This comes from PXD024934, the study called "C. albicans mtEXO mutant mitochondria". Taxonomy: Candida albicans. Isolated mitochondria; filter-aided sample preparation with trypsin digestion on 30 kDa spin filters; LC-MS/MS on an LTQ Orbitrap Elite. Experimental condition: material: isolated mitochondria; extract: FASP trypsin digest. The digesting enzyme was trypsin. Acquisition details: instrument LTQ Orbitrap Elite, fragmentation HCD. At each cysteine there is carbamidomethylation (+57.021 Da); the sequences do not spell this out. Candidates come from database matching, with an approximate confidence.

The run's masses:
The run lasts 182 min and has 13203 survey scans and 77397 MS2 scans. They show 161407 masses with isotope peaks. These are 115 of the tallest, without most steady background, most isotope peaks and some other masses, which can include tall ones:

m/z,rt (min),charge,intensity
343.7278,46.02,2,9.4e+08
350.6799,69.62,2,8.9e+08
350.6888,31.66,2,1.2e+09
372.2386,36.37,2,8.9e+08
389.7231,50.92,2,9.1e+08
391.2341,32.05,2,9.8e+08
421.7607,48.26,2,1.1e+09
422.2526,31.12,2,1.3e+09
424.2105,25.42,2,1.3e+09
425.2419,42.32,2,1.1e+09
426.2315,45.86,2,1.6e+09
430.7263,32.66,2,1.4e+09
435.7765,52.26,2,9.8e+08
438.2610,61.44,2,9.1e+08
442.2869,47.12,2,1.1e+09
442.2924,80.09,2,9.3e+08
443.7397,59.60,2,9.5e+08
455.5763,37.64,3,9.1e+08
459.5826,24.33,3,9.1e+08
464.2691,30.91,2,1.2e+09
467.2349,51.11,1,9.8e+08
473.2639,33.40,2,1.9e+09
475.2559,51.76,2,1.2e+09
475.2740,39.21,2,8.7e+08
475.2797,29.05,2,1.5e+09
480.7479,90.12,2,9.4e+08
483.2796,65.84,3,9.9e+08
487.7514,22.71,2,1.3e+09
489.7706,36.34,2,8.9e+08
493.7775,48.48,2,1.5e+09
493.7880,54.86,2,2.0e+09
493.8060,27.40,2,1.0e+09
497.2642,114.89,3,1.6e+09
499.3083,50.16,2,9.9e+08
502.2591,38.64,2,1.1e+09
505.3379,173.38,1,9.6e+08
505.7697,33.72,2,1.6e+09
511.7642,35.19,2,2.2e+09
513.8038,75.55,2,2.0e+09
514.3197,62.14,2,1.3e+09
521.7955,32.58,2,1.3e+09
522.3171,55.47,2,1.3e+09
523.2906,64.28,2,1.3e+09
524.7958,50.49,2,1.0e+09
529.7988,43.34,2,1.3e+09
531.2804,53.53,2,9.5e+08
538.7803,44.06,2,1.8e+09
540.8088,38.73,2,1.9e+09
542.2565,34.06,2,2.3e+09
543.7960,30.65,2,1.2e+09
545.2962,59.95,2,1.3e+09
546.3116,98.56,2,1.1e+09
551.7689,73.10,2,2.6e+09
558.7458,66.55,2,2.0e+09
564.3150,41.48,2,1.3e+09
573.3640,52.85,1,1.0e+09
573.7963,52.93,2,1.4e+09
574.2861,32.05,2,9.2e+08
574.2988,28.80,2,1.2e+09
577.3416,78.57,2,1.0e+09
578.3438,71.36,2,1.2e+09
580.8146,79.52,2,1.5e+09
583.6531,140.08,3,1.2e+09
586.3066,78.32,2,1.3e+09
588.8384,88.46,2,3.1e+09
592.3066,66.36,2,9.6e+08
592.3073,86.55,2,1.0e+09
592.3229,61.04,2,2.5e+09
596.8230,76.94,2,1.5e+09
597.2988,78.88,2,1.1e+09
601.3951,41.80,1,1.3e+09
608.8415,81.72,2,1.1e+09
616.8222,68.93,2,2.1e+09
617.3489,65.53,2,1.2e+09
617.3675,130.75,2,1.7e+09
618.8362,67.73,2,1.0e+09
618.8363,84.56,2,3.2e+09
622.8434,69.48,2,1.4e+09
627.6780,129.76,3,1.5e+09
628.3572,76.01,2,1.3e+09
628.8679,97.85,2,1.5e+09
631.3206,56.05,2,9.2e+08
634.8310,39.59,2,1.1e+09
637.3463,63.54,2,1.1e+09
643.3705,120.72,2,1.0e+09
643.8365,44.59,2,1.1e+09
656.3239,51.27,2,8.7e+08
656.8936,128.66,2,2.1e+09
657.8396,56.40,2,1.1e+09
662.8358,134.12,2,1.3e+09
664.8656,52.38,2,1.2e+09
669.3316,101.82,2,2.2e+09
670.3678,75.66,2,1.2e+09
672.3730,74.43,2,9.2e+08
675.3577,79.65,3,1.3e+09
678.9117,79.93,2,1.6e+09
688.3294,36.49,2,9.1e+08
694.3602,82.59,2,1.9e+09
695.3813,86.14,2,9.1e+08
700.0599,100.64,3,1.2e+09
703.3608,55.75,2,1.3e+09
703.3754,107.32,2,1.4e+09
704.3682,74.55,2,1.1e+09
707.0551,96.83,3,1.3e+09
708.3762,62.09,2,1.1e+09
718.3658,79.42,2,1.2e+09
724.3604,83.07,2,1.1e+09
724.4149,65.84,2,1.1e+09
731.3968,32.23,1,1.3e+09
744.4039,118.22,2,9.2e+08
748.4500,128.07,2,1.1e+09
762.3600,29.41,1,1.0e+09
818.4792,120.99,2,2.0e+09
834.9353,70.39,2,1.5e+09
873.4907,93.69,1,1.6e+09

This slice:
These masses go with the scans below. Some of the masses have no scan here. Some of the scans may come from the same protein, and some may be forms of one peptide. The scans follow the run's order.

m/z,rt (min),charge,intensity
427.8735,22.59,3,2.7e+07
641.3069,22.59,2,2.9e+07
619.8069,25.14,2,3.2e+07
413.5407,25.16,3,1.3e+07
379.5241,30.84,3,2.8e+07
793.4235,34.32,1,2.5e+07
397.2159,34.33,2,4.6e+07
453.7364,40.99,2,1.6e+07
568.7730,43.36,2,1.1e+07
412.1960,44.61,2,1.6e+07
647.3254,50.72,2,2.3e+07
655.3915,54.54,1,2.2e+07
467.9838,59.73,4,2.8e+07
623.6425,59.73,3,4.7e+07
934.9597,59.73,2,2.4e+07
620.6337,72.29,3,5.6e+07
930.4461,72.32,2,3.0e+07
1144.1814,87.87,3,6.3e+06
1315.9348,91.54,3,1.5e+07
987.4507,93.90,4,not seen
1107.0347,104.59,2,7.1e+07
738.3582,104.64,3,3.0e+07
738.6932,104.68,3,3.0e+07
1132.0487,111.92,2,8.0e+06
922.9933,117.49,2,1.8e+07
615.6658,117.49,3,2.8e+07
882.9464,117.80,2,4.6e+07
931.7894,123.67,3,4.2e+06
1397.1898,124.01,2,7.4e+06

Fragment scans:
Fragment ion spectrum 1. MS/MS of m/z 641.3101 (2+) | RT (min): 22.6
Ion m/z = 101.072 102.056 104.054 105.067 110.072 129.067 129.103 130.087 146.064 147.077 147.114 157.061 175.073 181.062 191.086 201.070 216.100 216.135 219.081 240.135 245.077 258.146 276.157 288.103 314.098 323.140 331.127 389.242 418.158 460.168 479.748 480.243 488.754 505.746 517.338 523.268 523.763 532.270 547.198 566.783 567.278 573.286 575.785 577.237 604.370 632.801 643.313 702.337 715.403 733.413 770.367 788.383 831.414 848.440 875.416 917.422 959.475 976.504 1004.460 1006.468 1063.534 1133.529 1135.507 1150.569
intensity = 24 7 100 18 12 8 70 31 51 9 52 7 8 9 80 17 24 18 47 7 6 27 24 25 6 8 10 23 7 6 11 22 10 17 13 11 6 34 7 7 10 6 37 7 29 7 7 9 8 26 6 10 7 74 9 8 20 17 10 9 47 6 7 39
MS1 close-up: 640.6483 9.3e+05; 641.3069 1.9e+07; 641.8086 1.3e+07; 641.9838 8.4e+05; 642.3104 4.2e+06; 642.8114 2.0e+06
Peak assignments:
m/z 104.05: M immonium
m/z 191.09: a2
m/z 848.44: y7
m/z 129.10: y1-H2O
m/z 147.11: y1
m/z 1063.53: y9
m/z 219.08: b2
m/z 1150.57: y10
m/z 575.79: y10²⁺
m/z 532.27: y9²⁺
m/z 130.09: y1-NH3
m/z 604.37: y5
m/z 258.15: y2-H2O
m/z 733.41: y6
m/z 288.10: b3-H2O
m/z 101.07: Q immonium
m/z 276.16: y2
m/z 216.10: int. SQ
m/z 389.24: y3
m/z 480.24: y8-NH3²⁺
m/z 959.48: y8-NH3
m/z 216.14: int. SK
m/z 976.50: y8
m/z 201.07: b2-H2O
m/z 517.34: y4
m/z 479.75: y8-H2O²⁺
m/z 523.27: y9-H2O²⁺
m/z 567.28: y10-NH3²⁺
m/z 331.13: int. SQD
m/z 488.75: y8²⁺
m/z 147.08: int. SS-CO
m/z 715.40: y6-H2O
m/z 175.07: int. SS
m/z 102.06: E immonium
m/z 566.78: y10-H2O²⁺
m/z 157.06: int. SS-H2O
m/z 418.16: int. SSQD
m/z 831.41: y7-NH3
m/z 1135.51: b10
m/z 245.08: int. DE
m/z 460.17: int. SQDE
m/z 1133.53: y10-NH3
Rank 1: MSSQDESKLEK [probable, 90%]
Source protein: Pleiotropic ABC efflux transporter of multiple drugs CDR1 (CDR1, Q5ANA3)

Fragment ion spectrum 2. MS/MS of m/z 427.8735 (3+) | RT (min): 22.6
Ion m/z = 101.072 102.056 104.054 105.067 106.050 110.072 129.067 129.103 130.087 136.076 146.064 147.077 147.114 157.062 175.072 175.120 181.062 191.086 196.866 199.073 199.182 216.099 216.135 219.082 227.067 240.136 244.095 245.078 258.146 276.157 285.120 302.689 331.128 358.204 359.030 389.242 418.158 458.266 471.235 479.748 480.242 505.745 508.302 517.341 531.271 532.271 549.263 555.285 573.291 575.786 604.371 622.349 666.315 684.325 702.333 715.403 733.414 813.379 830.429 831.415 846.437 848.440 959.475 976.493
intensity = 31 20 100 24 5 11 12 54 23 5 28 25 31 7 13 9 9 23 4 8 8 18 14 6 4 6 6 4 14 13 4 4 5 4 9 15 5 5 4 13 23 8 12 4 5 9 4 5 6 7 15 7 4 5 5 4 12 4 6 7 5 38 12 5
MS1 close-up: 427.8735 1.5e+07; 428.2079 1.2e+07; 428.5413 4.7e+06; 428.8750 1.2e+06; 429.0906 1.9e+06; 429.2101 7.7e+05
The same neutral mass as scan 1, in a different charge state and at about the same time. The peaks in common include that scan's y3, y4, y5, y6, y7, y8, y9²⁺ and y10²⁺.
Peak assignments:
m/z 104.05: M immonium
m/z 129.10: y1-H2O
m/z 848.44: y7
m/z 101.07: Q immonium
m/z 147.11: y1
m/z 147.08: int. SS-CO
m/z 480.24: y8-NH3²⁺
m/z 130.09: y1-NH3
m/z 191.09: a2
m/z 102.06: E immonium
m/z 216.10: int. SQ
m/z 389.24: y3
m/z 604.37: y5
m/z 216.14: int. SK
m/z 258.15: y2-H2O
m/z 479.75: y8-H2O²⁺
m/z 276.16: y2
m/z 175.07: int. SS
m/z 733.41: y6
m/z 959.48: y8-NH3
m/z 532.27: y9²⁺
m/z 157.06: int. SS-H2O
m/z 575.79: y10²⁺
m/z 831.42: y7-NH3
m/z 219.08: b2
m/z 244.10: int. QD
m/z 830.43: y7-H2O
m/z 976.49: y8
m/z 458.27: int. ESKL
m/z 331.13: int. SQD
m/z 418.16: int. SSQD
m/z 227.07: int. DE-H2O
m/z 715.40: y6-H2O
m/z 517.34: y4
m/z 245.08: int. DE
m/z 302.69: y5²⁺
m/z 358.20: y6-H2O²⁺
Rank 1: MSSQDESKLEK [secure, 99%]
Source protein: Pleiotropic ABC efflux transporter of multiple drugs CDR1 (CDR1, Q5ANA3)

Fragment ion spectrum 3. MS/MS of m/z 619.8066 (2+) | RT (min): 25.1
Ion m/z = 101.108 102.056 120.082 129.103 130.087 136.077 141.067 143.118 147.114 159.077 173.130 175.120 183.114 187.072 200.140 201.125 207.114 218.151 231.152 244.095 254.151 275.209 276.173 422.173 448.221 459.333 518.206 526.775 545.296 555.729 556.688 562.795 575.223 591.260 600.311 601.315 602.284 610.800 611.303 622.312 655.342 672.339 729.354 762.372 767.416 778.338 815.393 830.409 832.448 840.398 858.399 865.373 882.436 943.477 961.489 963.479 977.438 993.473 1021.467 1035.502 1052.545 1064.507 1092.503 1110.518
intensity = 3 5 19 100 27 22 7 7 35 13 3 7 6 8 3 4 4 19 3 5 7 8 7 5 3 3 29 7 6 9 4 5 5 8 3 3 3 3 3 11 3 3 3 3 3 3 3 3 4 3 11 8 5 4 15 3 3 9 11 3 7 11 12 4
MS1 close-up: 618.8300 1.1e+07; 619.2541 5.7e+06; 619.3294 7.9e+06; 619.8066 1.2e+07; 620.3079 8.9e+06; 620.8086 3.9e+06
Peak assignments:
m/z 129.10: y1-H2O
m/z 147.11: y1
m/z 130.09: y1-NH3
m/z 136.08: Y immonium
m/z 218.15: y2
m/z 159.08: a2
m/z 1092.50: b10
m/z 1021.47: b9
m/z 858.40: b8
m/z 1064.51: a10
m/z 993.47: a9
m/z 187.07: b2
m/z 526.78: y9²⁺
m/z 1052.55: y9
m/z 244.10: b3
m/z 882.44: y7
m/z 102.06: E immonium
m/z 201.13: y2-NH3
m/z 200.14: y2-H2O
m/z 767.42: y6
m/z 611.30: y5
m/z 830.41: a8
m/z 610.80: prec-H2O²⁺
m/z 101.11: K immonium
Rank 1: GEGIDRETYAK [secure, 99%]
Source protein: Pleiotropic ABC efflux transporter of multiple drugs CDR1 (CDR1, Q5ANA3) (or a close relative)

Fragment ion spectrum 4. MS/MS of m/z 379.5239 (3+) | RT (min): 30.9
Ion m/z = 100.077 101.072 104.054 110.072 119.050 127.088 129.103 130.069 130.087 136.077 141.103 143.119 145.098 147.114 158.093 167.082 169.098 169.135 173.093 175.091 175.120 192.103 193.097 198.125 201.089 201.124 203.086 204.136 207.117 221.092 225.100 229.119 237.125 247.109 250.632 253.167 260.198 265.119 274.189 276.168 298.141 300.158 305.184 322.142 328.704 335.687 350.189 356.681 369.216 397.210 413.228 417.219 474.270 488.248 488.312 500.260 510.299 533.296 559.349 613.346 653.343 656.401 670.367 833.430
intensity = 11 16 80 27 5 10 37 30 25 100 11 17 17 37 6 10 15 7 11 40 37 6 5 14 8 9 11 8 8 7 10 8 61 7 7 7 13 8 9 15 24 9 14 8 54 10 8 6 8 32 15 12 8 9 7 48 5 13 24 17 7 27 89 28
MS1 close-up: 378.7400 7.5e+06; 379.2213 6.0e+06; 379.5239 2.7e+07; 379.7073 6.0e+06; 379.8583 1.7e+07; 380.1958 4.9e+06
Peak assignments:
m/z 136.08: Y immonium
m/z 670.37: y6
m/z 104.05: M immonium
m/z 237.13: int. TY-CO
m/z 500.26: y4
m/z 175.09: a2
m/z 175.12: y1
m/z 833.43: y7
m/z 110.07: H immonium
m/z 613.35: y5
m/z 145.10: int. AT-CO
m/z 413.23: y3
m/z 276.17: y2
m/z 417.22: y7²⁺
m/z 203.09: b2
m/z 173.09: int. AT
m/z 225.10: int. SH
m/z 335.69: y6²⁺
m/z 201.12: int. LS
m/z 265.12: int. TY
m/z 322.14: int. TYG
m/z 207.12: y3²⁺
m/z 247.11: int. TY-H2O
m/z 221.09: int. YG
m/z 653.34: y6-NH3
m/z 250.63: y4²⁺
m/z 158.09: y1-NH3
m/z 193.10: int. YG-CO
Rank 1: MATYGLSHTR [favoured, 65%]; MATYGISHTR [outside chance, 30%]
Mass alone cannot separate the I and L versions.
Source protein: Pleiotropic ABC efflux transporter of multiple drugs CDR1 (CDR1, Q5ANA3) (or a close relative)

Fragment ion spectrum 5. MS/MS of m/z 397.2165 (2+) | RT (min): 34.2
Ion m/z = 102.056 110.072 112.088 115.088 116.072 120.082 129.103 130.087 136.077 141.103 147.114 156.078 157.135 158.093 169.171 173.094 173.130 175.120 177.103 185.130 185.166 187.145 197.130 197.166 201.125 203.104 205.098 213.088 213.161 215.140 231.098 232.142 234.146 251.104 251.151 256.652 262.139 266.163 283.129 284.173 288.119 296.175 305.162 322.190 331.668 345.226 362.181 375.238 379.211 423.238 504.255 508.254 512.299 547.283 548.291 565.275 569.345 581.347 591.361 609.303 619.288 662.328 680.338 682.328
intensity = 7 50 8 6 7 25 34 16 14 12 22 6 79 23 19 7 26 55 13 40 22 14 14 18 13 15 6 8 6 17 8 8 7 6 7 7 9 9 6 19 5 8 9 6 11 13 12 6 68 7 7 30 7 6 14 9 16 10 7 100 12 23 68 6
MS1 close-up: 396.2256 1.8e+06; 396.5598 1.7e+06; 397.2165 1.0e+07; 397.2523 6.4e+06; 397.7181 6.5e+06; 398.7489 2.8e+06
Peak assignments:
m/z 609.30: y5
m/z 157.14: a2
m/z 379.21: y3
m/z 680.34: y6
m/z 175.12: y1
m/z 185.13: b2
m/z 508.25: y4
m/z 120.08: F immonium
m/z 158.09: y1-NH3
m/z 662.33: y6-H2O
m/z 203.10: int. TE-CO
m/z 177.10: int. GF-CO
m/z 362.18: y3-NH3
m/z 331.67: y6-H2O²⁺
m/z 305.16: y2-NH3
m/z 231.10: int. TE
m/z 213.09: int. TE-H2O
m/z 112.09: R-NH3 immonium
m/z 102.06: E immonium
m/z 173.09: int. AT
m/z 205.10: int. GF
m/z 322.19: y2
m/z 288.12: int. TEG
Rank 1: LATEGFR [secure, 99%]
Source protein: Pleiotropic ABC efflux transporter of multiple drugs CDR1 (CDR1, Q5ANA3)

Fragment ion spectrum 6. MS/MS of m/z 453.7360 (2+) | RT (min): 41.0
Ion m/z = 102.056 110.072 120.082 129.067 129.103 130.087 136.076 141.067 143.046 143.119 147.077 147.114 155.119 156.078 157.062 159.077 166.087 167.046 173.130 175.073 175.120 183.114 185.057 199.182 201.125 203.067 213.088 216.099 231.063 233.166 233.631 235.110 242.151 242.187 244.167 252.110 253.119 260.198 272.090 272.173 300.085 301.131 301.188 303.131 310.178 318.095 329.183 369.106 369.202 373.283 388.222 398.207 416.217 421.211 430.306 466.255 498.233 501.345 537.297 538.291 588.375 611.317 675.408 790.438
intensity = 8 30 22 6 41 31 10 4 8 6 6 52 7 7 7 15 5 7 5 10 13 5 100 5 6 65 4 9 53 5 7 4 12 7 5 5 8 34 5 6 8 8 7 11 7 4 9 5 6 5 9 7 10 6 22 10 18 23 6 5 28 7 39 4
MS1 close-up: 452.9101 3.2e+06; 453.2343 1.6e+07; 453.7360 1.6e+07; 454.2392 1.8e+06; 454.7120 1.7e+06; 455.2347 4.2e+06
Peak assignments:
m/z 203.07: a2
m/z 231.06: b2
m/z 147.11: y1
m/z 129.10: y1-H2O
m/z 675.41: y7
m/z 260.20: y2
m/z 130.09: y1-NH3
m/z 588.38: y6
m/z 501.35: y5
m/z 430.31: y4
m/z 159.08: int. SA
m/z 242.15: int. AGL
m/z 303.13: int. SSAG
m/z 175.07: int. SS
m/z 329.18: int. SAGL
m/z 216.10: int. SAG
m/z 300.09: b3-H2O
m/z 157.06: int. SS-H2O
m/z 242.19: y2-H2O
m/z 129.07: int. AG
m/z 147.08: int. SS-CO
m/z 373.28: y3
m/z 790.44: y8
m/z 141.07: int. SA-H2O
m/z 318.10: b3
Rank 1: DDSSAGLLK selected as M+1 [secure, 99%]
Source protein: Pleiotropic ABC efflux transporter of multiple drugs CDR1 (CDR1, Q5ANA3)

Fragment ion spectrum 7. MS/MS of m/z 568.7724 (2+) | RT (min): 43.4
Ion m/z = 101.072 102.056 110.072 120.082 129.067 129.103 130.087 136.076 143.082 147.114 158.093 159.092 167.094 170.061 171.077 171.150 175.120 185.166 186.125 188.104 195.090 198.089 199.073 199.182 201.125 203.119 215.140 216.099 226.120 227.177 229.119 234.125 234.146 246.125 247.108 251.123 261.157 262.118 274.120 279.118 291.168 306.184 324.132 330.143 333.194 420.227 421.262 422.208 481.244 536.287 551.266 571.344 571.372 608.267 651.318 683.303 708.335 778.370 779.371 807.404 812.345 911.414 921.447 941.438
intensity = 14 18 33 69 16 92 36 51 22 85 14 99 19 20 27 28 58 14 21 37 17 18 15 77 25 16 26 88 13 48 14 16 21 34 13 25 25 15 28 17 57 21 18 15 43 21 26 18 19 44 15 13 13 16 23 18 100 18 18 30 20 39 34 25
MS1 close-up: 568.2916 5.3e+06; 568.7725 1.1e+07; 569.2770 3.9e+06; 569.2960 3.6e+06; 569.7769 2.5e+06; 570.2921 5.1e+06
Peak assignments:
m/z 708.34: y6
m/z 216.10: b2
m/z 120.08: F immonium
m/z 175.12: y1
m/z 536.29: y4
m/z 188.10: a2
m/z 921.45: y8
m/z 807.40: y7
m/z 421.26: y3
m/z 651.32: y5
m/z 198.09: b2-H2O
m/z 330.14: b3
m/z 199.07: b2-NH3
m/z 158.09: y1-NH3
Rank 1: NTNVGN[Deamidated]DFVR [secure, 99%]
Source protein: Pleiotropic ABC efflux transporter of multiple drugs CDR1 (CDR1, Q5ANA3) (or a close relative)

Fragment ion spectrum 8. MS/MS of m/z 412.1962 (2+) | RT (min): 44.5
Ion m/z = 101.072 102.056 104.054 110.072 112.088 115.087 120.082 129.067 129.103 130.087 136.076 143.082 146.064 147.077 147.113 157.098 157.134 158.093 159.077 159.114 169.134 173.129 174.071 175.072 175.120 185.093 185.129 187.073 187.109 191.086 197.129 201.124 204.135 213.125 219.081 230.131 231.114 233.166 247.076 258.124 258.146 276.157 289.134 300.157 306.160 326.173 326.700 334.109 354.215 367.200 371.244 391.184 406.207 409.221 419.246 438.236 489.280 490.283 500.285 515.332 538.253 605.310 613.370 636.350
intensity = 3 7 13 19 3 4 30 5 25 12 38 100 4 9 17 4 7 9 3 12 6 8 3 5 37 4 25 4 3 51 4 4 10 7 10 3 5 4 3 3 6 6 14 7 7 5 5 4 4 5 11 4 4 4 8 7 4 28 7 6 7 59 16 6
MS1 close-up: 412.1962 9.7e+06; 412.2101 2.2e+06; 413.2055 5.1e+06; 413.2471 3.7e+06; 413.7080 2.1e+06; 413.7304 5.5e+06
Peak assignments:
m/z 605.31: y5
m/z 191.09: a2
m/z 175.12: y1
m/z 490.28: y4
m/z 289.13: y2-NH3
m/z 104.05: M immonium
m/z 219.08: b2
m/z 158.09: y1-NH3
m/z 419.25: y3
m/z 300.16: int. DAI
m/z 306.16: y2
m/z 334.11: b3
m/z 112.09: R-NH3 immonium
Rank 1: SMDAIMR [secure, 98%]
Source protein: Pleiotropic ABC efflux transporter of multiple drugs CDR1 (CDR1, Q5ANA3) (or a close relative)

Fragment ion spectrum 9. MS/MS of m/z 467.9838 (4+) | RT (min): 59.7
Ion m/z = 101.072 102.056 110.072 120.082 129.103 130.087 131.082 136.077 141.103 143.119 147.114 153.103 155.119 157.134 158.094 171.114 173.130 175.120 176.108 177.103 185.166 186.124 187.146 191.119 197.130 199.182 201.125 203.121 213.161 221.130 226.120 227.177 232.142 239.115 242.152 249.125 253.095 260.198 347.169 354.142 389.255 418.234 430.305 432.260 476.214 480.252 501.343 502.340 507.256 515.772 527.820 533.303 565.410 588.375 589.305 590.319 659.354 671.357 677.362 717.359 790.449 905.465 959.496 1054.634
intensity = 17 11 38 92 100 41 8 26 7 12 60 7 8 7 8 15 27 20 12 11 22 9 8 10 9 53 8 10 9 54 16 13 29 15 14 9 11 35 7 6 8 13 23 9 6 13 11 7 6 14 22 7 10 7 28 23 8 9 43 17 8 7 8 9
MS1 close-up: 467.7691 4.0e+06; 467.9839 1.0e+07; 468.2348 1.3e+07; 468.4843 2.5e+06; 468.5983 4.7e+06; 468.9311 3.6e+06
Peak assignments:
m/z 129.10: y1-H2O
m/z 120.08: F immonium
m/z 147.11: y1
m/z 221.13: a2
m/z 130.09: y1-NH3
m/z 110.07: H immonium
m/z 260.20: y2
m/z 430.31: y4
m/z 242.15: int. AGL
m/z 501.34: y5
m/z 249.13: b2
m/z 187.15: y3²⁺
m/z 905.47: y9
m/z 588.38: y6
m/z 507.26: y14³⁺
m/z 354.14: int. THD
Rank 1: TFTHDSFKDDSSAGLLK [secure, 99%]
Source protein: Pleiotropic ABC efflux transporter of multiple drugs CDR1 (CDR1, Q5ANA3)

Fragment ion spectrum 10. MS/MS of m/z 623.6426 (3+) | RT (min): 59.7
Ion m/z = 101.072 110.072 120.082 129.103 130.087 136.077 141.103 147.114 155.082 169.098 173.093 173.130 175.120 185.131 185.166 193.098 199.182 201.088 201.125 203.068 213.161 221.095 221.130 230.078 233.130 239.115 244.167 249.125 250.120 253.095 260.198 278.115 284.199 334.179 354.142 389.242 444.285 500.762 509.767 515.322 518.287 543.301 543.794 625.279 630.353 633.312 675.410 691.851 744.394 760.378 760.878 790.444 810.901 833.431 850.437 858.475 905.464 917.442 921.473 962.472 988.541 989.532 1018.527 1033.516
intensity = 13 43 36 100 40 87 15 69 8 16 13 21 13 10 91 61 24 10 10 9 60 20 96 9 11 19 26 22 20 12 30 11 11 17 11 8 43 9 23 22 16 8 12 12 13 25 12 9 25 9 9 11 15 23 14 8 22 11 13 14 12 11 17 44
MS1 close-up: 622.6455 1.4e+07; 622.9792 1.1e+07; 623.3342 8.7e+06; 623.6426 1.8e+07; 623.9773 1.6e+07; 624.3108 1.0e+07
The same neutral mass as scan 9, in a different charge state and at about the same time. Recurring here: that scan's b2, y1, y2 and y9.
Peak assignments:
m/z 129.10: y1-H2O
m/z 221.13: a2
m/z 147.11: y1
m/z 110.07: H immonium
m/z 130.09: y1-NH3
m/z 120.08: F immonium
m/z 260.20: y2
m/z 905.46: y9
m/z 249.13: b2
m/z 810.90: y15²⁺
m/z 675.41: y7
m/z 284.20: int. GLL
m/z 354.14: int. THD
m/z 760.88: y14²⁺ 13C
m/z 691.85: y13²⁺
m/z 760.38: y14²⁺
Rank 1: TFTHDSFKDDSSAGLLK [secure, 99%]
Source protein: Pleiotropic ABC efflux transporter of multiple drugs CDR1 (CDR1, Q5ANA3)

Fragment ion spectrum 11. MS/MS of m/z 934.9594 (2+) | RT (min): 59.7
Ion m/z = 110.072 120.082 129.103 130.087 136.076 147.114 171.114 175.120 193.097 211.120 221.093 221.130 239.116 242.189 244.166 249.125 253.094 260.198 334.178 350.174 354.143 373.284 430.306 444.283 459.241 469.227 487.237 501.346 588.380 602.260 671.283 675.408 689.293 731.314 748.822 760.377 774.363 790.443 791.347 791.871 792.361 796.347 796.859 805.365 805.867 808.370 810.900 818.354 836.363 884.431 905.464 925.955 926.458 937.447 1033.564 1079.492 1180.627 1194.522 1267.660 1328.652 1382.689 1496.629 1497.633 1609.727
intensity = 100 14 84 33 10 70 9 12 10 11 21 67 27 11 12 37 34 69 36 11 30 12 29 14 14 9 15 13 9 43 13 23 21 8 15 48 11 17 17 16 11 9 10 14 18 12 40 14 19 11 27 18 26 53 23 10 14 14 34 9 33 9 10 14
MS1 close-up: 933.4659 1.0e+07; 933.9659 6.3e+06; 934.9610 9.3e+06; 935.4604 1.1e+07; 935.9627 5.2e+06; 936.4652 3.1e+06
Same neutral mass as scan 10, in a different charge state and at about the same time. The peaks in common include scan 10's b2, y1, y2, y7, y9, y14²⁺ and y15²⁺.
Peak assignments:
m/z 110.07: H immonium
m/z 129.10: y1-H2O
m/z 147.11: y1
m/z 260.20: y2
m/z 221.13: a2
m/z 760.38: y14²⁺
m/z 602.26: b5
m/z 810.90: y15²⁺
m/z 249.13: b2
m/z 253.09: int. HD
m/z 1267.66: y12
m/z 1382.69: y13
m/z 130.09: y1-NH3
m/z 354.14: int. THD
m/z 430.31: y4
m/z 239.12: int. TH
m/z 905.46: y9
m/z 926.46: prec-H2O²⁺ 13C
m/z 675.41: y7
m/z 1033.56: y10
m/z 689.29: b6
m/z 836.36: b7
m/z 805.87: b15²⁺ 13C
m/z 925.96: prec-H2O²⁺
m/z 790.44: y8
m/z 748.82: b14²⁺
m/z 487.24: b4
m/z 1194.52: b10
m/z 459.24: a4
m/z 120.08: F immonium
m/z 1609.73: b15
m/z 1180.63: y11
m/z 818.35: b7-H2O
m/z 805.37: b15²⁺
m/z 501.35: y5
m/z 671.28: b6-H2O
m/z 808.37: a7
m/z 373.28: y3
m/z 242.19: y2-H2O
m/z 211.12: int. TH-CO
m/z 884.43: y16²⁺
m/z 350.17: b3
m/z 796.86: b15-NH3²⁺
m/z 1497.63: b14 13C
m/z 1079.49: b9
m/z 1496.63: b14
m/z 588.38: y6
m/z 171.11: int. GL
m/z 469.23: b4-H2O
Rank 1: TFTHDSFKDDSSAGLLK [secure, 99%]
Source protein: Pleiotropic ABC efflux transporter of multiple drugs CDR1 (CDR1, Q5ANA3)

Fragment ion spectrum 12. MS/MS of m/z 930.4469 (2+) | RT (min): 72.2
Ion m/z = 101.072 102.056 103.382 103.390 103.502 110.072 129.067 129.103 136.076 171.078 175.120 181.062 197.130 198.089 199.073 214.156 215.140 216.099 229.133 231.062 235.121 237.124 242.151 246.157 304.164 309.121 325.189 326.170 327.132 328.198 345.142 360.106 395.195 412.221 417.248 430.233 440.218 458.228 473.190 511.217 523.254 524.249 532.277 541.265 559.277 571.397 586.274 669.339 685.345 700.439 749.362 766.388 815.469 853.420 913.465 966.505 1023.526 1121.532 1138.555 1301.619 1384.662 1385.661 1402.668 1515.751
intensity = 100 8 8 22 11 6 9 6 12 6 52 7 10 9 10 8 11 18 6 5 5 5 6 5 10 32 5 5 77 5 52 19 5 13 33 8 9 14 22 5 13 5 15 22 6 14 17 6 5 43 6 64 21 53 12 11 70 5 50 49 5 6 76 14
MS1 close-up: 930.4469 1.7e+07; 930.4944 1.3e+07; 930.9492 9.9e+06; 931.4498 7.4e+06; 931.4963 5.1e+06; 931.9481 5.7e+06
Peak assignments:
m/z 101.07: Q immonium
m/z 327.13: b3-H2O
m/z 1402.67: y12
m/z 1023.53: y9
m/z 766.39: y6
m/z 853.42: y7
m/z 345.14: b3
m/z 175.12: y1
m/z 1138.56: y10
m/z 1301.62: y11
m/z 417.25: y3
m/z 541.27: b5-H2O
m/z 216.10: int. SQ
m/z 532.28: y4
m/z 1515.75: y13
m/z 458.23: b4
m/z 136.08: Y immonium
m/z 215.14: int. IT
m/z 966.51: y8
m/z 304.16: y2
m/z 197.13: int. IT-H2O
m/z 199.07: b2-H2O
m/z 198.09: int. SQ-H2O
m/z 440.22: b4-H2O
m/z 214.16: int. QI-CO
m/z 102.06: a1
m/z 430.23: a4
m/z 559.28: b5
m/z 110.07: H immonium
m/z 669.34: y5
m/z 749.36: y6-NH3
m/z 1385.66: y12-H2O 13C
m/z 242.15: int. QI
m/z 1384.66: y12-H2O
m/z 235.12: int. PH
m/z 1121.53: y10-NH3
Rank 1: ESQITYDGLSPHDIER [secure, 99%]
Source protein: Pleiotropic ABC efflux transporter of multiple drugs CDR1 (CDR1, Q5ANA3) (or a close relative)

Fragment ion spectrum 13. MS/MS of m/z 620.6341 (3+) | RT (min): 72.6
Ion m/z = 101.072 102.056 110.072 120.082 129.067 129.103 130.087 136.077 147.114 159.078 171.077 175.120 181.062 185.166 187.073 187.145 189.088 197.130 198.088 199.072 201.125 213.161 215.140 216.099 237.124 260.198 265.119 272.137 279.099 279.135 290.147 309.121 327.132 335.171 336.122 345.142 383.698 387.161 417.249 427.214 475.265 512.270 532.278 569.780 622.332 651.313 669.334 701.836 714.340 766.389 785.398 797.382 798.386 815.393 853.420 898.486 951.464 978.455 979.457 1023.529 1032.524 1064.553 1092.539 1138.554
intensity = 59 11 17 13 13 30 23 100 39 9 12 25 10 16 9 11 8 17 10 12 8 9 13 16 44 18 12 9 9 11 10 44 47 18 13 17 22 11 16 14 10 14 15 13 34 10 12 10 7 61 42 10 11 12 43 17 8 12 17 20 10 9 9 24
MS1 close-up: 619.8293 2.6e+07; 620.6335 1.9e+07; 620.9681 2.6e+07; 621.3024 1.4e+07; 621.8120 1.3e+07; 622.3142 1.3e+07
The same neutral mass as scan 12, at another charge and at about the same time. The peaks in common include scan 12's y1, y3, y4, y5, y6, y7, y9 and y10.
Peak assignments:
m/z 136.08: Y immonium
m/z 766.39: y6
m/z 101.07: Q immonium
m/z 327.13: b3-H2O
m/z 237.12: int. TY-CO
m/z 853.42: y7
m/z 175.12: y1
m/z 1138.55: y10
m/z 383.70: y6²⁺
m/z 1023.53: y9
m/z 335.17: y5²⁺
m/z 345.14: b3
m/z 110.07: H immonium
m/z 197.13: int. IT-H2O
m/z 216.10: int. SQ
m/z 417.25: y3
m/z 532.28: y4
m/z 512.27: y9²⁺
m/z 427.21: y7²⁺
m/z 215.14: int. IT
m/z 336.12: int. YDG
m/z 569.78: y10²⁺
m/z 199.07: b2-H2O
m/z 669.33: y5
m/z 265.12: int. TY
m/z 187.15: int. IT-CO
m/z 102.06: a1
m/z 701.84: y12²⁺
m/z 651.31: y11²⁺
m/z 198.09: int. SQ-H2O
m/z 279.10: int. YD
m/z 201.13: int. LS
m/z 189.09: a2
Rank 1: ESQITYDGLSPHDIER [secure, 99%]
Source protein: Pleiotropic ABC efflux transporter of multiple drugs CDR1 (CDR1, Q5ANA3) (or a close relative)

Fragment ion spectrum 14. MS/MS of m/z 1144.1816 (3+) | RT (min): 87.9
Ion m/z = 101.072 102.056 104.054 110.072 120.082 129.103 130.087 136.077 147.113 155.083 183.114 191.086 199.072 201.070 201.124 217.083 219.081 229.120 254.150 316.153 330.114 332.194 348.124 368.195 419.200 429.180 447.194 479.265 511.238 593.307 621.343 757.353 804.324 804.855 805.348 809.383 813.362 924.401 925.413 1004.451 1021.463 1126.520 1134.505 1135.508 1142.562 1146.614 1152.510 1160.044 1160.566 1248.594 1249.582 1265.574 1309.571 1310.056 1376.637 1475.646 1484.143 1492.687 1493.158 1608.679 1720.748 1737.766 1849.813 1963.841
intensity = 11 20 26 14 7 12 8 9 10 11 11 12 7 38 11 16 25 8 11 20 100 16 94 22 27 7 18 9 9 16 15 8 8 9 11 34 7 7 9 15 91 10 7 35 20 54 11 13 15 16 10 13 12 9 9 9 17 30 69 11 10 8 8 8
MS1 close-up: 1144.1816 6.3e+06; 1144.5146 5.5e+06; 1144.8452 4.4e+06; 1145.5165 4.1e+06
Peak assignments:
m/z 330.11: b3-H2O
m/z 348.12: b3
m/z 1021.46: y9
m/z 201.07: b2-H2O
m/z 1135.51: y10
m/z 809.38: y7
m/z 1492.69: y26²⁺
m/z 419.20: a4
m/z 104.05: M immonium
m/z 219.08: b2
m/z 368.20: int. PGVN
m/z 316.15: int. SEV
m/z 102.06: E immonium
m/z 447.19: b4
m/z 1248.59: y11
m/z 332.19: y3
m/z 593.31: y5
m/z 217.08: int. SE
m/z 110.07: H immonium
m/z 191.09: a2
m/z 129.10: y1-H2O
m/z 155.08: int. PG
m/z 201.12: y2-NH3
m/z 101.07: Q immonium
m/z 254.15: int. VPG
m/z 147.11: y1
m/z 479.27: y4
m/z 136.08: Y immonium
m/z 511.24: y9²⁺
m/z 229.12: int. EV
m/z 130.09: y1-NH3
m/z 199.07: int. SE-H2O
m/z 120.08: F immonium
m/z 429.18: b4-H2O
Rank 1: MSEVPGVNPYEHEEINNDQLNPDSENFNAK [probable, 90%]
Source protein: Pleiotropic ABC efflux transporter of multiple drugs CDR1 (CDR1, Q5ANA3)

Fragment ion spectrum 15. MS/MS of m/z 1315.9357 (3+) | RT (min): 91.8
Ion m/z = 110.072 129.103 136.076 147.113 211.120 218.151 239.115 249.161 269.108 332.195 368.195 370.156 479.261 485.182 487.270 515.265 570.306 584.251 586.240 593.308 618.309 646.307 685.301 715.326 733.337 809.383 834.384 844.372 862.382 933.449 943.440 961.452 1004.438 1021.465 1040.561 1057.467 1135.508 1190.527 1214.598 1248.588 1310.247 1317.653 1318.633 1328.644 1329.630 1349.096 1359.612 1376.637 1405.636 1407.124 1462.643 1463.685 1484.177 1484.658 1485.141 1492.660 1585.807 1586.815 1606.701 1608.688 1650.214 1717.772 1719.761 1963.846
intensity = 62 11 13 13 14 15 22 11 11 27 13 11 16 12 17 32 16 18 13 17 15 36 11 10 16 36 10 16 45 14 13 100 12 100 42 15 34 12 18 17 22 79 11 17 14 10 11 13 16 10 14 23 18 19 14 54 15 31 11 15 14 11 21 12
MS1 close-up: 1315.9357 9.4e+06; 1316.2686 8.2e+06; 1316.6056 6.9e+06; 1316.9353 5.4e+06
Peak assignments:
m/z 961.45: b8
m/z 1021.47: y9
m/z 110.07: H immonium
m/z 1492.66: y26²⁺
m/z 862.38: b7
m/z 646.31: b5
m/z 809.38: y7
m/z 1135.51: y10
m/z 515.27: b4
m/z 332.20: y3
m/z 239.12: int. TH
m/z 1719.76: y15
m/z 1484.18: y26-NH3²⁺
m/z 1214.60: b11
m/z 593.31: y5
m/z 1248.59: y11
m/z 487.27: a4
m/z 1328.64: b12
m/z 479.26: y4
m/z 844.37: b7-H2O
m/z 1405.64: b24²⁺
m/z 733.34: b6
m/z 218.15: y2
m/z 618.31: a5
m/z 933.45: a8
m/z 211.12: int. TH-CO
m/z 1376.64: y12
m/z 147.11: y1
m/z 368.20: int. PGVN
m/z 943.44: b8-H2O
m/z 136.08: Y immonium
m/z 485.18: int. HMSE
m/z 1004.44: y9-NH3
m/z 129.10: y1-H2O
m/z 269.11: int. HM
m/z 249.16: a2
m/z 1717.77: b15
m/z 1359.61: y12-NH3
m/z 370.16: int. THM
m/z 1407.12: y24-NH3²⁺
m/z 834.38: a7
m/z 715.33: b6-H2O
m/z 1349.10: b23²⁺
Rank 1: YLTHMSEVPGVNPYEHEEINNDQLNPDSENFNAK selected as M+1 [secure, 99%]
Source protein: Pleiotropic ABC efflux transporter of multiple drugs CDR1 (CDR1, Q5ANA3)

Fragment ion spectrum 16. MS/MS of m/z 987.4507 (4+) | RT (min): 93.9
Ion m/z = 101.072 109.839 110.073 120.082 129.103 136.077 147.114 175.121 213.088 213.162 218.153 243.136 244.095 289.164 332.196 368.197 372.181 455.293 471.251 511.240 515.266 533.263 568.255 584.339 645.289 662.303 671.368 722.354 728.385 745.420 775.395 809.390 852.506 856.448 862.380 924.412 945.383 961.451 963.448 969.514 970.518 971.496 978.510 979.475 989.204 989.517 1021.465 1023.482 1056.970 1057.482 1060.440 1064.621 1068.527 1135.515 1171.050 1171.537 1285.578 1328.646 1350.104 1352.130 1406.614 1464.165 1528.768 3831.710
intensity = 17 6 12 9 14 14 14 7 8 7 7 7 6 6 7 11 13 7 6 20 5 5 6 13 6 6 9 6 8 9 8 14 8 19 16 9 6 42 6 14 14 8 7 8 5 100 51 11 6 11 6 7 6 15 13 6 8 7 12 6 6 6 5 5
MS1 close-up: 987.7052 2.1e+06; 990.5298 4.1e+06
Peak assignments:
m/z 1021.47: y9
m/z 961.45: b8
m/z 511.24: y9²⁺
m/z 101.07: Q immonium
m/z 862.38: b7
m/z 1135.52: y10
m/z 809.39: y7
m/z 147.11: y1
m/z 129.10: y1-H2O
m/z 136.08: Y immonium
m/z 1171.05: b20²⁺
m/z 372.18: int. EEI
m/z 110.07: H immonium
m/z 368.20: int. PGVN
m/z 924.41: y8
m/z 120.08: F immonium
m/z 1285.58: b22²⁺
m/z 1328.65: b12
m/z 218.15: y2
m/z 332.20: y3
m/z 963.45: y25³⁺
m/z 568.26: y10²⁺
m/z 1056.97: b18²⁺
m/z 722.35: y6
m/z 515.27: b4
Rank 1: YLTHMSEVPGVNPYEHEEIN[Deamidated]NDQLNPDSENFNAK selected as M+1 [favoured, 65%]; YLTHMSEVPGVNPYEHEEINN[Deamidated]DQLNPDSENFNAK selected as M+1 [outside chance, 15%]; YLTHMSEVPGVN[Deamidated]PYEHEEINNDQLNPDSENFNAK selected as M+1 [outside chance, 5%]; something else [outside chance, 15%]
Source protein: Pleiotropic ABC efflux transporter of multiple drugs CDR1 (CDR1, Q5ANA3)

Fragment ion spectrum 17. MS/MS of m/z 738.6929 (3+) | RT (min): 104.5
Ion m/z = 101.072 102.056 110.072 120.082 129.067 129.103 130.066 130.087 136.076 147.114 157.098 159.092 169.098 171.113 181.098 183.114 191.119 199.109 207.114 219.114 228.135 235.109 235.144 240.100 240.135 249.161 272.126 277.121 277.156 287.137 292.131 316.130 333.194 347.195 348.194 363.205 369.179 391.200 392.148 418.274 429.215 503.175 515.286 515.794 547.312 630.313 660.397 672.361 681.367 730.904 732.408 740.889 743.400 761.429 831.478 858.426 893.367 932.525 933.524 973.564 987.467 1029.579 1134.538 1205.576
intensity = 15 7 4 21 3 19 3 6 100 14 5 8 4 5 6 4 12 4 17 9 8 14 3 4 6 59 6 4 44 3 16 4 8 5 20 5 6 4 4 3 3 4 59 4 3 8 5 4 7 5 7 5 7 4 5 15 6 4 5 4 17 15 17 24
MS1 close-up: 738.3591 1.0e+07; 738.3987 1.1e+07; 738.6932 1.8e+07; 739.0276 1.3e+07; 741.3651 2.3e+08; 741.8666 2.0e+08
Peak assignments:
m/z 136.08: Y immonium
m/z 129.10: y1-H2O
m/z 207.11: a2
m/z 292.13: b3
m/z 1029.58: y9
m/z 101.07: Q immonium
m/z 147.11: y1
m/z 235.11: b2
m/z 159.09: W immonium
m/z 333.19: y2
m/z 228.14: int. GVA
m/z 732.41: y6
m/z 130.09: y1-NH3
m/z 893.37: b9
m/z 363.21: a4
m/z 933.52: y8 13C
m/z 831.48: y7
m/z 391.20: b4
m/z 932.53: y8
m/z 287.14: int. TNA
Rank 1: AYGVANDSDYQPTVTNALWK selected as M+1 [secure, 98%]
Source protein: Pleiotropic ABC efflux transporter of multiple drugs CDR1 (CDR1, Q5ANA3)

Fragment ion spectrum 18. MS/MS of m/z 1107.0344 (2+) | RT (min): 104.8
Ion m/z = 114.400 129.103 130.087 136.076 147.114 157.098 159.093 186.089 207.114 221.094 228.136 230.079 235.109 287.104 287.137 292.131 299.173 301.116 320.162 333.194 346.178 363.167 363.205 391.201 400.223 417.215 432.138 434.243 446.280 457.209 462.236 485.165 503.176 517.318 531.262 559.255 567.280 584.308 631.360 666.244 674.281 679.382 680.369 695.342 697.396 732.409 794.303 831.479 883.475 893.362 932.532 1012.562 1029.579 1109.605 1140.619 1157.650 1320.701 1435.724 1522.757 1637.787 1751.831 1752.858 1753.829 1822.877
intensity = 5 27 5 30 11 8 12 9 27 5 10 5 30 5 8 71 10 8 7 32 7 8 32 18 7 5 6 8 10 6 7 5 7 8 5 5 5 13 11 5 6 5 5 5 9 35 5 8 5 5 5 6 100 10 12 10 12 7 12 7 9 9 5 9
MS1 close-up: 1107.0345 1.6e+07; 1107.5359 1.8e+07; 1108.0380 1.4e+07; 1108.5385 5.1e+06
Peak assignments:
m/z 1029.58: y9
m/z 292.13: b3
m/z 732.41: y6
m/z 333.19: y2
m/z 363.21: a4
m/z 235.11: b2
m/z 136.08: Y immonium
m/z 207.11: a2
m/z 129.10: y1-H2O
m/z 391.20: b4
m/z 584.31: int. PTVTNA
m/z 1522.76: y13
m/z 159.09: W immonium
m/z 1140.62: y10-NH3
m/z 1320.70: y11
m/z 147.11: y1
m/z 631.36: y5
m/z 1157.65: y10
m/z 446.28: y3
m/z 228.14: int. GVA
m/z 299.17: int. NAL
m/z 1822.88: y16
m/z 186.09: int. AN
m/z 1751.83: y15
m/z 287.14: int. TNA
m/z 831.48: y7
m/z 301.12: int. AND
m/z 517.32: y4
m/z 434.24: a5
m/z 157.10: int. GV
m/z 320.16: int. YGV
m/z 1435.72: y12
m/z 462.24: b5
m/z 400.22: int. TNAL
m/z 1637.79: y14
m/z 432.14: int. NDSD
m/z 674.28: b7-NH3
m/z 1012.56: y9-NH3
m/z 230.08: int. ND
m/z 130.09: y1-NH3
m/z 893.36: b9
m/z 559.26: b6-NH3
m/z 221.09: int. YG
m/z 932.53: y8
Rank 1: AYGVANDSDYQPTVTNALWK [secure, 99%]
Source protein: Pleiotropic ABC efflux transporter of multiple drugs CDR1 (CDR1, Q5ANA3)

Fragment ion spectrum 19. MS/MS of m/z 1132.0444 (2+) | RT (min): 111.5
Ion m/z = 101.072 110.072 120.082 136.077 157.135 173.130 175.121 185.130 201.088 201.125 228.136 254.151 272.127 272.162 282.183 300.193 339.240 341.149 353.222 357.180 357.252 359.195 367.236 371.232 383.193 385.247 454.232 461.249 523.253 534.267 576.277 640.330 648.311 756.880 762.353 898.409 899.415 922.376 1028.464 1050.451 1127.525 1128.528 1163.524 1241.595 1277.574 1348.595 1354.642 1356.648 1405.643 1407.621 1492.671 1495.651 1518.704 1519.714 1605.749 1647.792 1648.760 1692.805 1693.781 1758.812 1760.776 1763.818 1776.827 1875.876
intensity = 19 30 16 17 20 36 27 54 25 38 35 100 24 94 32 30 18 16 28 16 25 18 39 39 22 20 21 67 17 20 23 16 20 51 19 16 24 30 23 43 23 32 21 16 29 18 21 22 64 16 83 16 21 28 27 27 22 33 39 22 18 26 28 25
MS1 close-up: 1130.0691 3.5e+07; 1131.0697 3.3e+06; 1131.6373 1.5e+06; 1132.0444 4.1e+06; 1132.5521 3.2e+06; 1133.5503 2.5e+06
Peak assignments:
m/z 254.15: int. SIA-H2O
m/z 272.16: int. SIA
m/z 1492.67: y13
m/z 461.25: y4
m/z 1405.64: y12
m/z 1050.45: y8
m/z 371.23: b4
m/z 1692.81: y15
m/z 282.18: b3-H2O
m/z 300.19: b3
m/z 922.38: y7
m/z 1277.57: y10
m/z 353.22: b4-H2O
m/z 1605.75: y14
m/z 175.12: y1
m/z 1763.82: y16
m/z 1875.88: y17-NH3
m/z 272.13: int. AEA
m/z 576.28: y5
m/z 1163.52: y9
m/z 762.35: y6
m/z 101.07: Q immonium
m/z 1348.60: y11
m/z 359.20: int. ASLS
m/z 640.33: b7-H2O
Rank 1: VSIAEASLSGANIQCWDNATR [secure, 99%]
Source protein: Pleiotropic ABC efflux transporter of multiple drugs CDR1 (CDR1, Q5ANA3) (or a close relative)

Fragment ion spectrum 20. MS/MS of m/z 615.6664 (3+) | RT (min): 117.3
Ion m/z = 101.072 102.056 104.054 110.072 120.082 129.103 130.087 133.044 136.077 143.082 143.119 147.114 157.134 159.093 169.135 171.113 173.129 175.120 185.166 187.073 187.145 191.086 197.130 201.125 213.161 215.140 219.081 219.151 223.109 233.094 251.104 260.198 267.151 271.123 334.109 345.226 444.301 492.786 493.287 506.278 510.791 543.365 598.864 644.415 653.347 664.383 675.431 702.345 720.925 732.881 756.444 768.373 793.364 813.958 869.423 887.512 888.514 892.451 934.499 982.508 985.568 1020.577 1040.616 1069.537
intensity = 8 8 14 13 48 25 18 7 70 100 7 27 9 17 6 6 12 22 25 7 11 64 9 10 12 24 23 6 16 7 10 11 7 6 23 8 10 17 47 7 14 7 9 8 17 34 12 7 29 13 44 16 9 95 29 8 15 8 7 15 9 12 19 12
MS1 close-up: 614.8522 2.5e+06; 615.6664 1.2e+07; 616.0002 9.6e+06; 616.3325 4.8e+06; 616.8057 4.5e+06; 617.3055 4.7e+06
Against scan 8, this peptide measures about 1021.60 Da heavier. The peaks in common include scan 8's b2, b3 and y1.
Peak assignments:
m/z 813.96: y15²⁺
m/z 191.09: a2
m/z 756.44: y14²⁺
m/z 664.38: y12²⁺
m/z 720.93: y13²⁺
m/z 334.11: b3
m/z 219.08: b2
m/z 175.12: y1
m/z 1040.62: y10
m/z 104.05: M immonium
m/z 598.86: y11²⁺
m/z 102.06: E immonium
m/z 644.42: y6
m/z 345.23: y3
m/z 543.37: y5
Rank 1: SMDAIMRPGELTVVLGR [secure, 99%]
Source protein: Pleiotropic ABC efflux transporter of multiple drugs CDR1 (CDR1, Q5ANA3) (or a close relative)

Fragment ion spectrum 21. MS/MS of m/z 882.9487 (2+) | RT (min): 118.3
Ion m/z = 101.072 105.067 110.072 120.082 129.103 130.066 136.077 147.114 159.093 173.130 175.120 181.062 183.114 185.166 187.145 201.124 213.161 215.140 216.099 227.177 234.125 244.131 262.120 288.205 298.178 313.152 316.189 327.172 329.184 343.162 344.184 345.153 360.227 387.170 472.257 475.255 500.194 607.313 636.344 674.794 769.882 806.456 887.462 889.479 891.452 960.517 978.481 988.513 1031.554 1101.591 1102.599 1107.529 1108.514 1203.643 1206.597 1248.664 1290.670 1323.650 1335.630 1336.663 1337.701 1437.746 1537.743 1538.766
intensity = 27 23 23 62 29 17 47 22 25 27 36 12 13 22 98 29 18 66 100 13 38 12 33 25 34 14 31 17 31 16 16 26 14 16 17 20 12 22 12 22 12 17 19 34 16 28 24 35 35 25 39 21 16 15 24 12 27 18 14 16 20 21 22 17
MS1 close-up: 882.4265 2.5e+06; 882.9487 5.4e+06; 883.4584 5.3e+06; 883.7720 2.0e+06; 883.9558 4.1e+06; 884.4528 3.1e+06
Peak assignments:
m/z 120.08: F immonium
m/z 175.12: y1
m/z 988.51: y9
m/z 101.07: a1
m/z 1101.59: y10
m/z 887.46: y8
m/z 472.26: y4
m/z 313.15: b3-H2O
m/z 1248.66: y11
Rank 1: QTTADFLTSLTNPAER [probable, 90%]
Source protein: Pleiotropic ABC efflux transporter of multiple drugs CDR1 (CDR1, Q5ANA3) (or a close relative)

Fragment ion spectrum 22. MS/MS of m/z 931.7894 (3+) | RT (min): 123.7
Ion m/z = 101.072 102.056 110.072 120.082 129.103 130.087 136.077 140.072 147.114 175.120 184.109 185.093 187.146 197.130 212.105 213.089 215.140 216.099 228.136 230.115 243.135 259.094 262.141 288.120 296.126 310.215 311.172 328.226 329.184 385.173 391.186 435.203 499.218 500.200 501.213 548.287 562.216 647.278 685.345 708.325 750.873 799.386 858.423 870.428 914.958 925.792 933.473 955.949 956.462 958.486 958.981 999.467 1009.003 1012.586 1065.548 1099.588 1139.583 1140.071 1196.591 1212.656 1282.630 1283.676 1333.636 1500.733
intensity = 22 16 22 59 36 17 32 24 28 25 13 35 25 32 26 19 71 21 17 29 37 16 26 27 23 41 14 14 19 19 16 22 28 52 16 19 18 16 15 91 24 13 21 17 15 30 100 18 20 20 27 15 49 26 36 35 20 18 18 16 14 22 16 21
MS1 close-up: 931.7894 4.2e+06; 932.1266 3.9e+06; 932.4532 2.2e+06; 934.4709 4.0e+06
Peak assignments:
m/z 708.33: y6
m/z 215.14: int. LT
m/z 120.08: F immonium
m/z 500.20: b5-NH3
m/z 1009.00: y18²⁺
m/z 1065.55: y19²⁺
m/z 129.10: y1-H2O
m/z 136.08: Y immonium
m/z 197.13: int. LT-H2O
m/z 925.79: prec-H2O³⁺
m/z 230.12: b2
m/z 499.22: b5-H2O
m/z 147.11: y1
m/z 958.98: y17²⁺ 13C
m/z 288.12: int. TAD
m/z 212.11: b2-H2O
m/z 262.14: y2
m/z 187.15: int. LT-CO
m/z 750.87: y13²⁺
m/z 101.07: a1
m/z 858.42: y15²⁺
m/z 1500.73: y13
m/z 216.10: int. TN
m/z 958.49: y17²⁺
m/z 213.09: b2-NH3
m/z 385.17: b4-NH3
m/z 329.18: int. LTN
m/z 562.22: int. PGYED
m/z 1196.59: y21²⁺
m/z 130.09: y1-NH3
m/z 647.28: b6-NH3
m/z 102.06: E immonium
m/z 391.19: y3
m/z 914.96: y16²⁺
m/z 1282.63: y23²⁺
m/z 311.17: int. LTN-H2O
m/z 799.39: y14-NH3²⁺
Rank 1: QTTADFLTSLTNPAEREPLPGYEDK [probable, 90%]
Source protein: Pleiotropic ABC efflux transporter of multiple drugs CDR1 (CDR1, Q5ANA3) (or a close relative)

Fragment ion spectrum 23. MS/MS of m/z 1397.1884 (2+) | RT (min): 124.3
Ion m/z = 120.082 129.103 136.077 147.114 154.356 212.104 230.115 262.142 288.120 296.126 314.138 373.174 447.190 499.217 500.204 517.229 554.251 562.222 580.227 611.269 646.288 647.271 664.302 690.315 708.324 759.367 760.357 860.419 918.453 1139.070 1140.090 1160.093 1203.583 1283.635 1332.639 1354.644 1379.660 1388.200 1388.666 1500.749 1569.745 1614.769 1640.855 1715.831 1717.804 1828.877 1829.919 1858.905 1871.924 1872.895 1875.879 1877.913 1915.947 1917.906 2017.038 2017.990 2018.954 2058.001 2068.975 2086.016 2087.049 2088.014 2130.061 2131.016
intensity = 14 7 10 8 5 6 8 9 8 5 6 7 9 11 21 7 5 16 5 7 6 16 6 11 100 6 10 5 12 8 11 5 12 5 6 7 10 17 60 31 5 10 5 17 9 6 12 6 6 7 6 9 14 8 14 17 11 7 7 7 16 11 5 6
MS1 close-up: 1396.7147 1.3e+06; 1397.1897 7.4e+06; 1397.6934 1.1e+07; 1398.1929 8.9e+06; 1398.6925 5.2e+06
The same neutral mass as scan 22, in a different charge state. Recurring here: that scan's b2, y1, y2, y6 and y13.
Peak assignments:
m/z 708.32: y6
m/z 1388.67: prec-NH3²⁺
m/z 1500.75: y13
m/z 500.20: b5-NH3
m/z 1715.83: y15
m/z 1388.20: prec-H2O²⁺
m/z 647.27: b6-NH3
m/z 120.08: F immonium
m/z 1915.95: y17
m/z 918.45: y8
m/z 1203.58: y10
m/z 499.22: b5-H2O
m/z 690.32: y6-H2O
m/z 136.08: Y immonium
m/z 1614.77: y14
m/z 760.36: b7-NH3
m/z 447.19: int. PGYE
m/z 262.14: y2
m/z 147.11: y1
m/z 288.12: int. TAD
m/z 230.12: b2
m/z 1139.07: y20²⁺
m/z 129.10: y1-H2O
m/z 611.27: y5
m/z 373.17: y3-H2O
m/z 2086.02: b19
m/z 517.23: b5
m/z 1828.88: y16
m/z 1332.64: y11
m/z 1875.88: b17
m/z 1858.91: b17-NH3
m/z 646.29: b6-H2O
m/z 212.10: b2-H2O
m/z 759.37: b7-H2O
m/z 314.14: b3-NH3
m/z 664.30: b6
m/z 554.25: y4
m/z 2130.06: y19
m/z 860.42: b8-H2O
Rank 1: QTTADFLTSLTNPAEREPLPGYEDK [secure, 99%]
Source protein: Pleiotropic ABC efflux transporter of multiple drugs CDR1 (CDR1, Q5ANA3) (or a close relative)

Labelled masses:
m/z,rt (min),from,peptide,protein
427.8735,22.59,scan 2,MSSQDESKLEK,CDR1
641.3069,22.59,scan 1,MSSQDESKLEK,CDR1
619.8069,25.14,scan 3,GEGIDRETYAK,CDR1 (or a close relative)
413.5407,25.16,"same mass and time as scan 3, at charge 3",GEGIDRETYAK,CDR1 (or a close relative)
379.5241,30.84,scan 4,MATYGLSHTR (I or L uncertain),CDR1 (or a close relative)
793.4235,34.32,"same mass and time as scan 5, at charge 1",LATEGFR,CDR1
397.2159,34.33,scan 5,LATEGFR,CDR1
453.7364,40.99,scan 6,DDSSAGLLK selected as M+1,CDR1
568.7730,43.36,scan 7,NTNVGN[Deamidated]DFVR,CDR1 (or a close relative)
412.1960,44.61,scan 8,SMDAIMR,CDR1 (or a close relative)
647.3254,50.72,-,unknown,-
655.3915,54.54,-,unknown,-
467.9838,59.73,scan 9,TFTHDSFKDDSSAGLLK,CDR1
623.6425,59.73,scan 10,TFTHDSFKDDSSAGLLK,CDR1
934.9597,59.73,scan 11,TFTHDSFKDDSSAGLLK,CDR1
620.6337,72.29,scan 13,ESQITYDGLSPHDIER,CDR1 (or a close relative)
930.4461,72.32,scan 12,ESQITYDGLSPHDIER,CDR1 (or a close relative)
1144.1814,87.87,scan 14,MSEVPGVNPYEHEEINNDQLNPDSENFNAK,CDR1
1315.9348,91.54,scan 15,YLTHMSEVPGVNPYEHEEINNDQLNPDSENFNAK selected as M+1,CDR1
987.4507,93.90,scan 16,YLTHMSEVPGVNPYEHEEIN[Deamidated]NDQLNPDSENFNAK selected as M+1 (uncertain),CDR1
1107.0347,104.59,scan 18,AYGVANDSDYQPTVTNALWK,CDR1
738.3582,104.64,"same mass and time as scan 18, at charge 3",AYGVANDSDYQPTVTNALWK,CDR1
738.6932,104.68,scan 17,AYGVANDSDYQPTVTNALWK selected as M+1,CDR1
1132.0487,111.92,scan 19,VSIAEASLSGANIQCWDNATR,CDR1 (or a close relative)
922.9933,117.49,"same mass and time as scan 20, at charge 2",SMDAIMRPGELTVVLGR,CDR1 (or a close relative)
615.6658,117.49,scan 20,SMDAIMRPGELTVVLGR,CDR1 (or a close relative)
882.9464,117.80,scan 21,QTTADFLTSLTNPAER,CDR1 (or a close relative)
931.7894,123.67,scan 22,QTTADFLTSLTNPAEREPLPGYEDK,CDR1 (or a close relative)
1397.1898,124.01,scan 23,QTTADFLTSLTNPAEREPLPGYEDK,CDR1 (or a close relative)

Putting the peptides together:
- Scans 1, 2, 3, 4, 5, 6, 7, 8, 9, 10, 11, 12, 13, 14, 15, 16, 17, 18, 19, 20, 21, 22 and 23: 16 peptides of Pleiotropic ABC efflux transporter of multiple drugs CDR1 (CDR1, Q5ANA3). These scans cover residues 6-16, 49-99, 130-156, 172-188, 212-227, 265-275, 282-301, 311-331 and 406-430 of its 1501 residues. 9 of the peptides could also come from a close relative.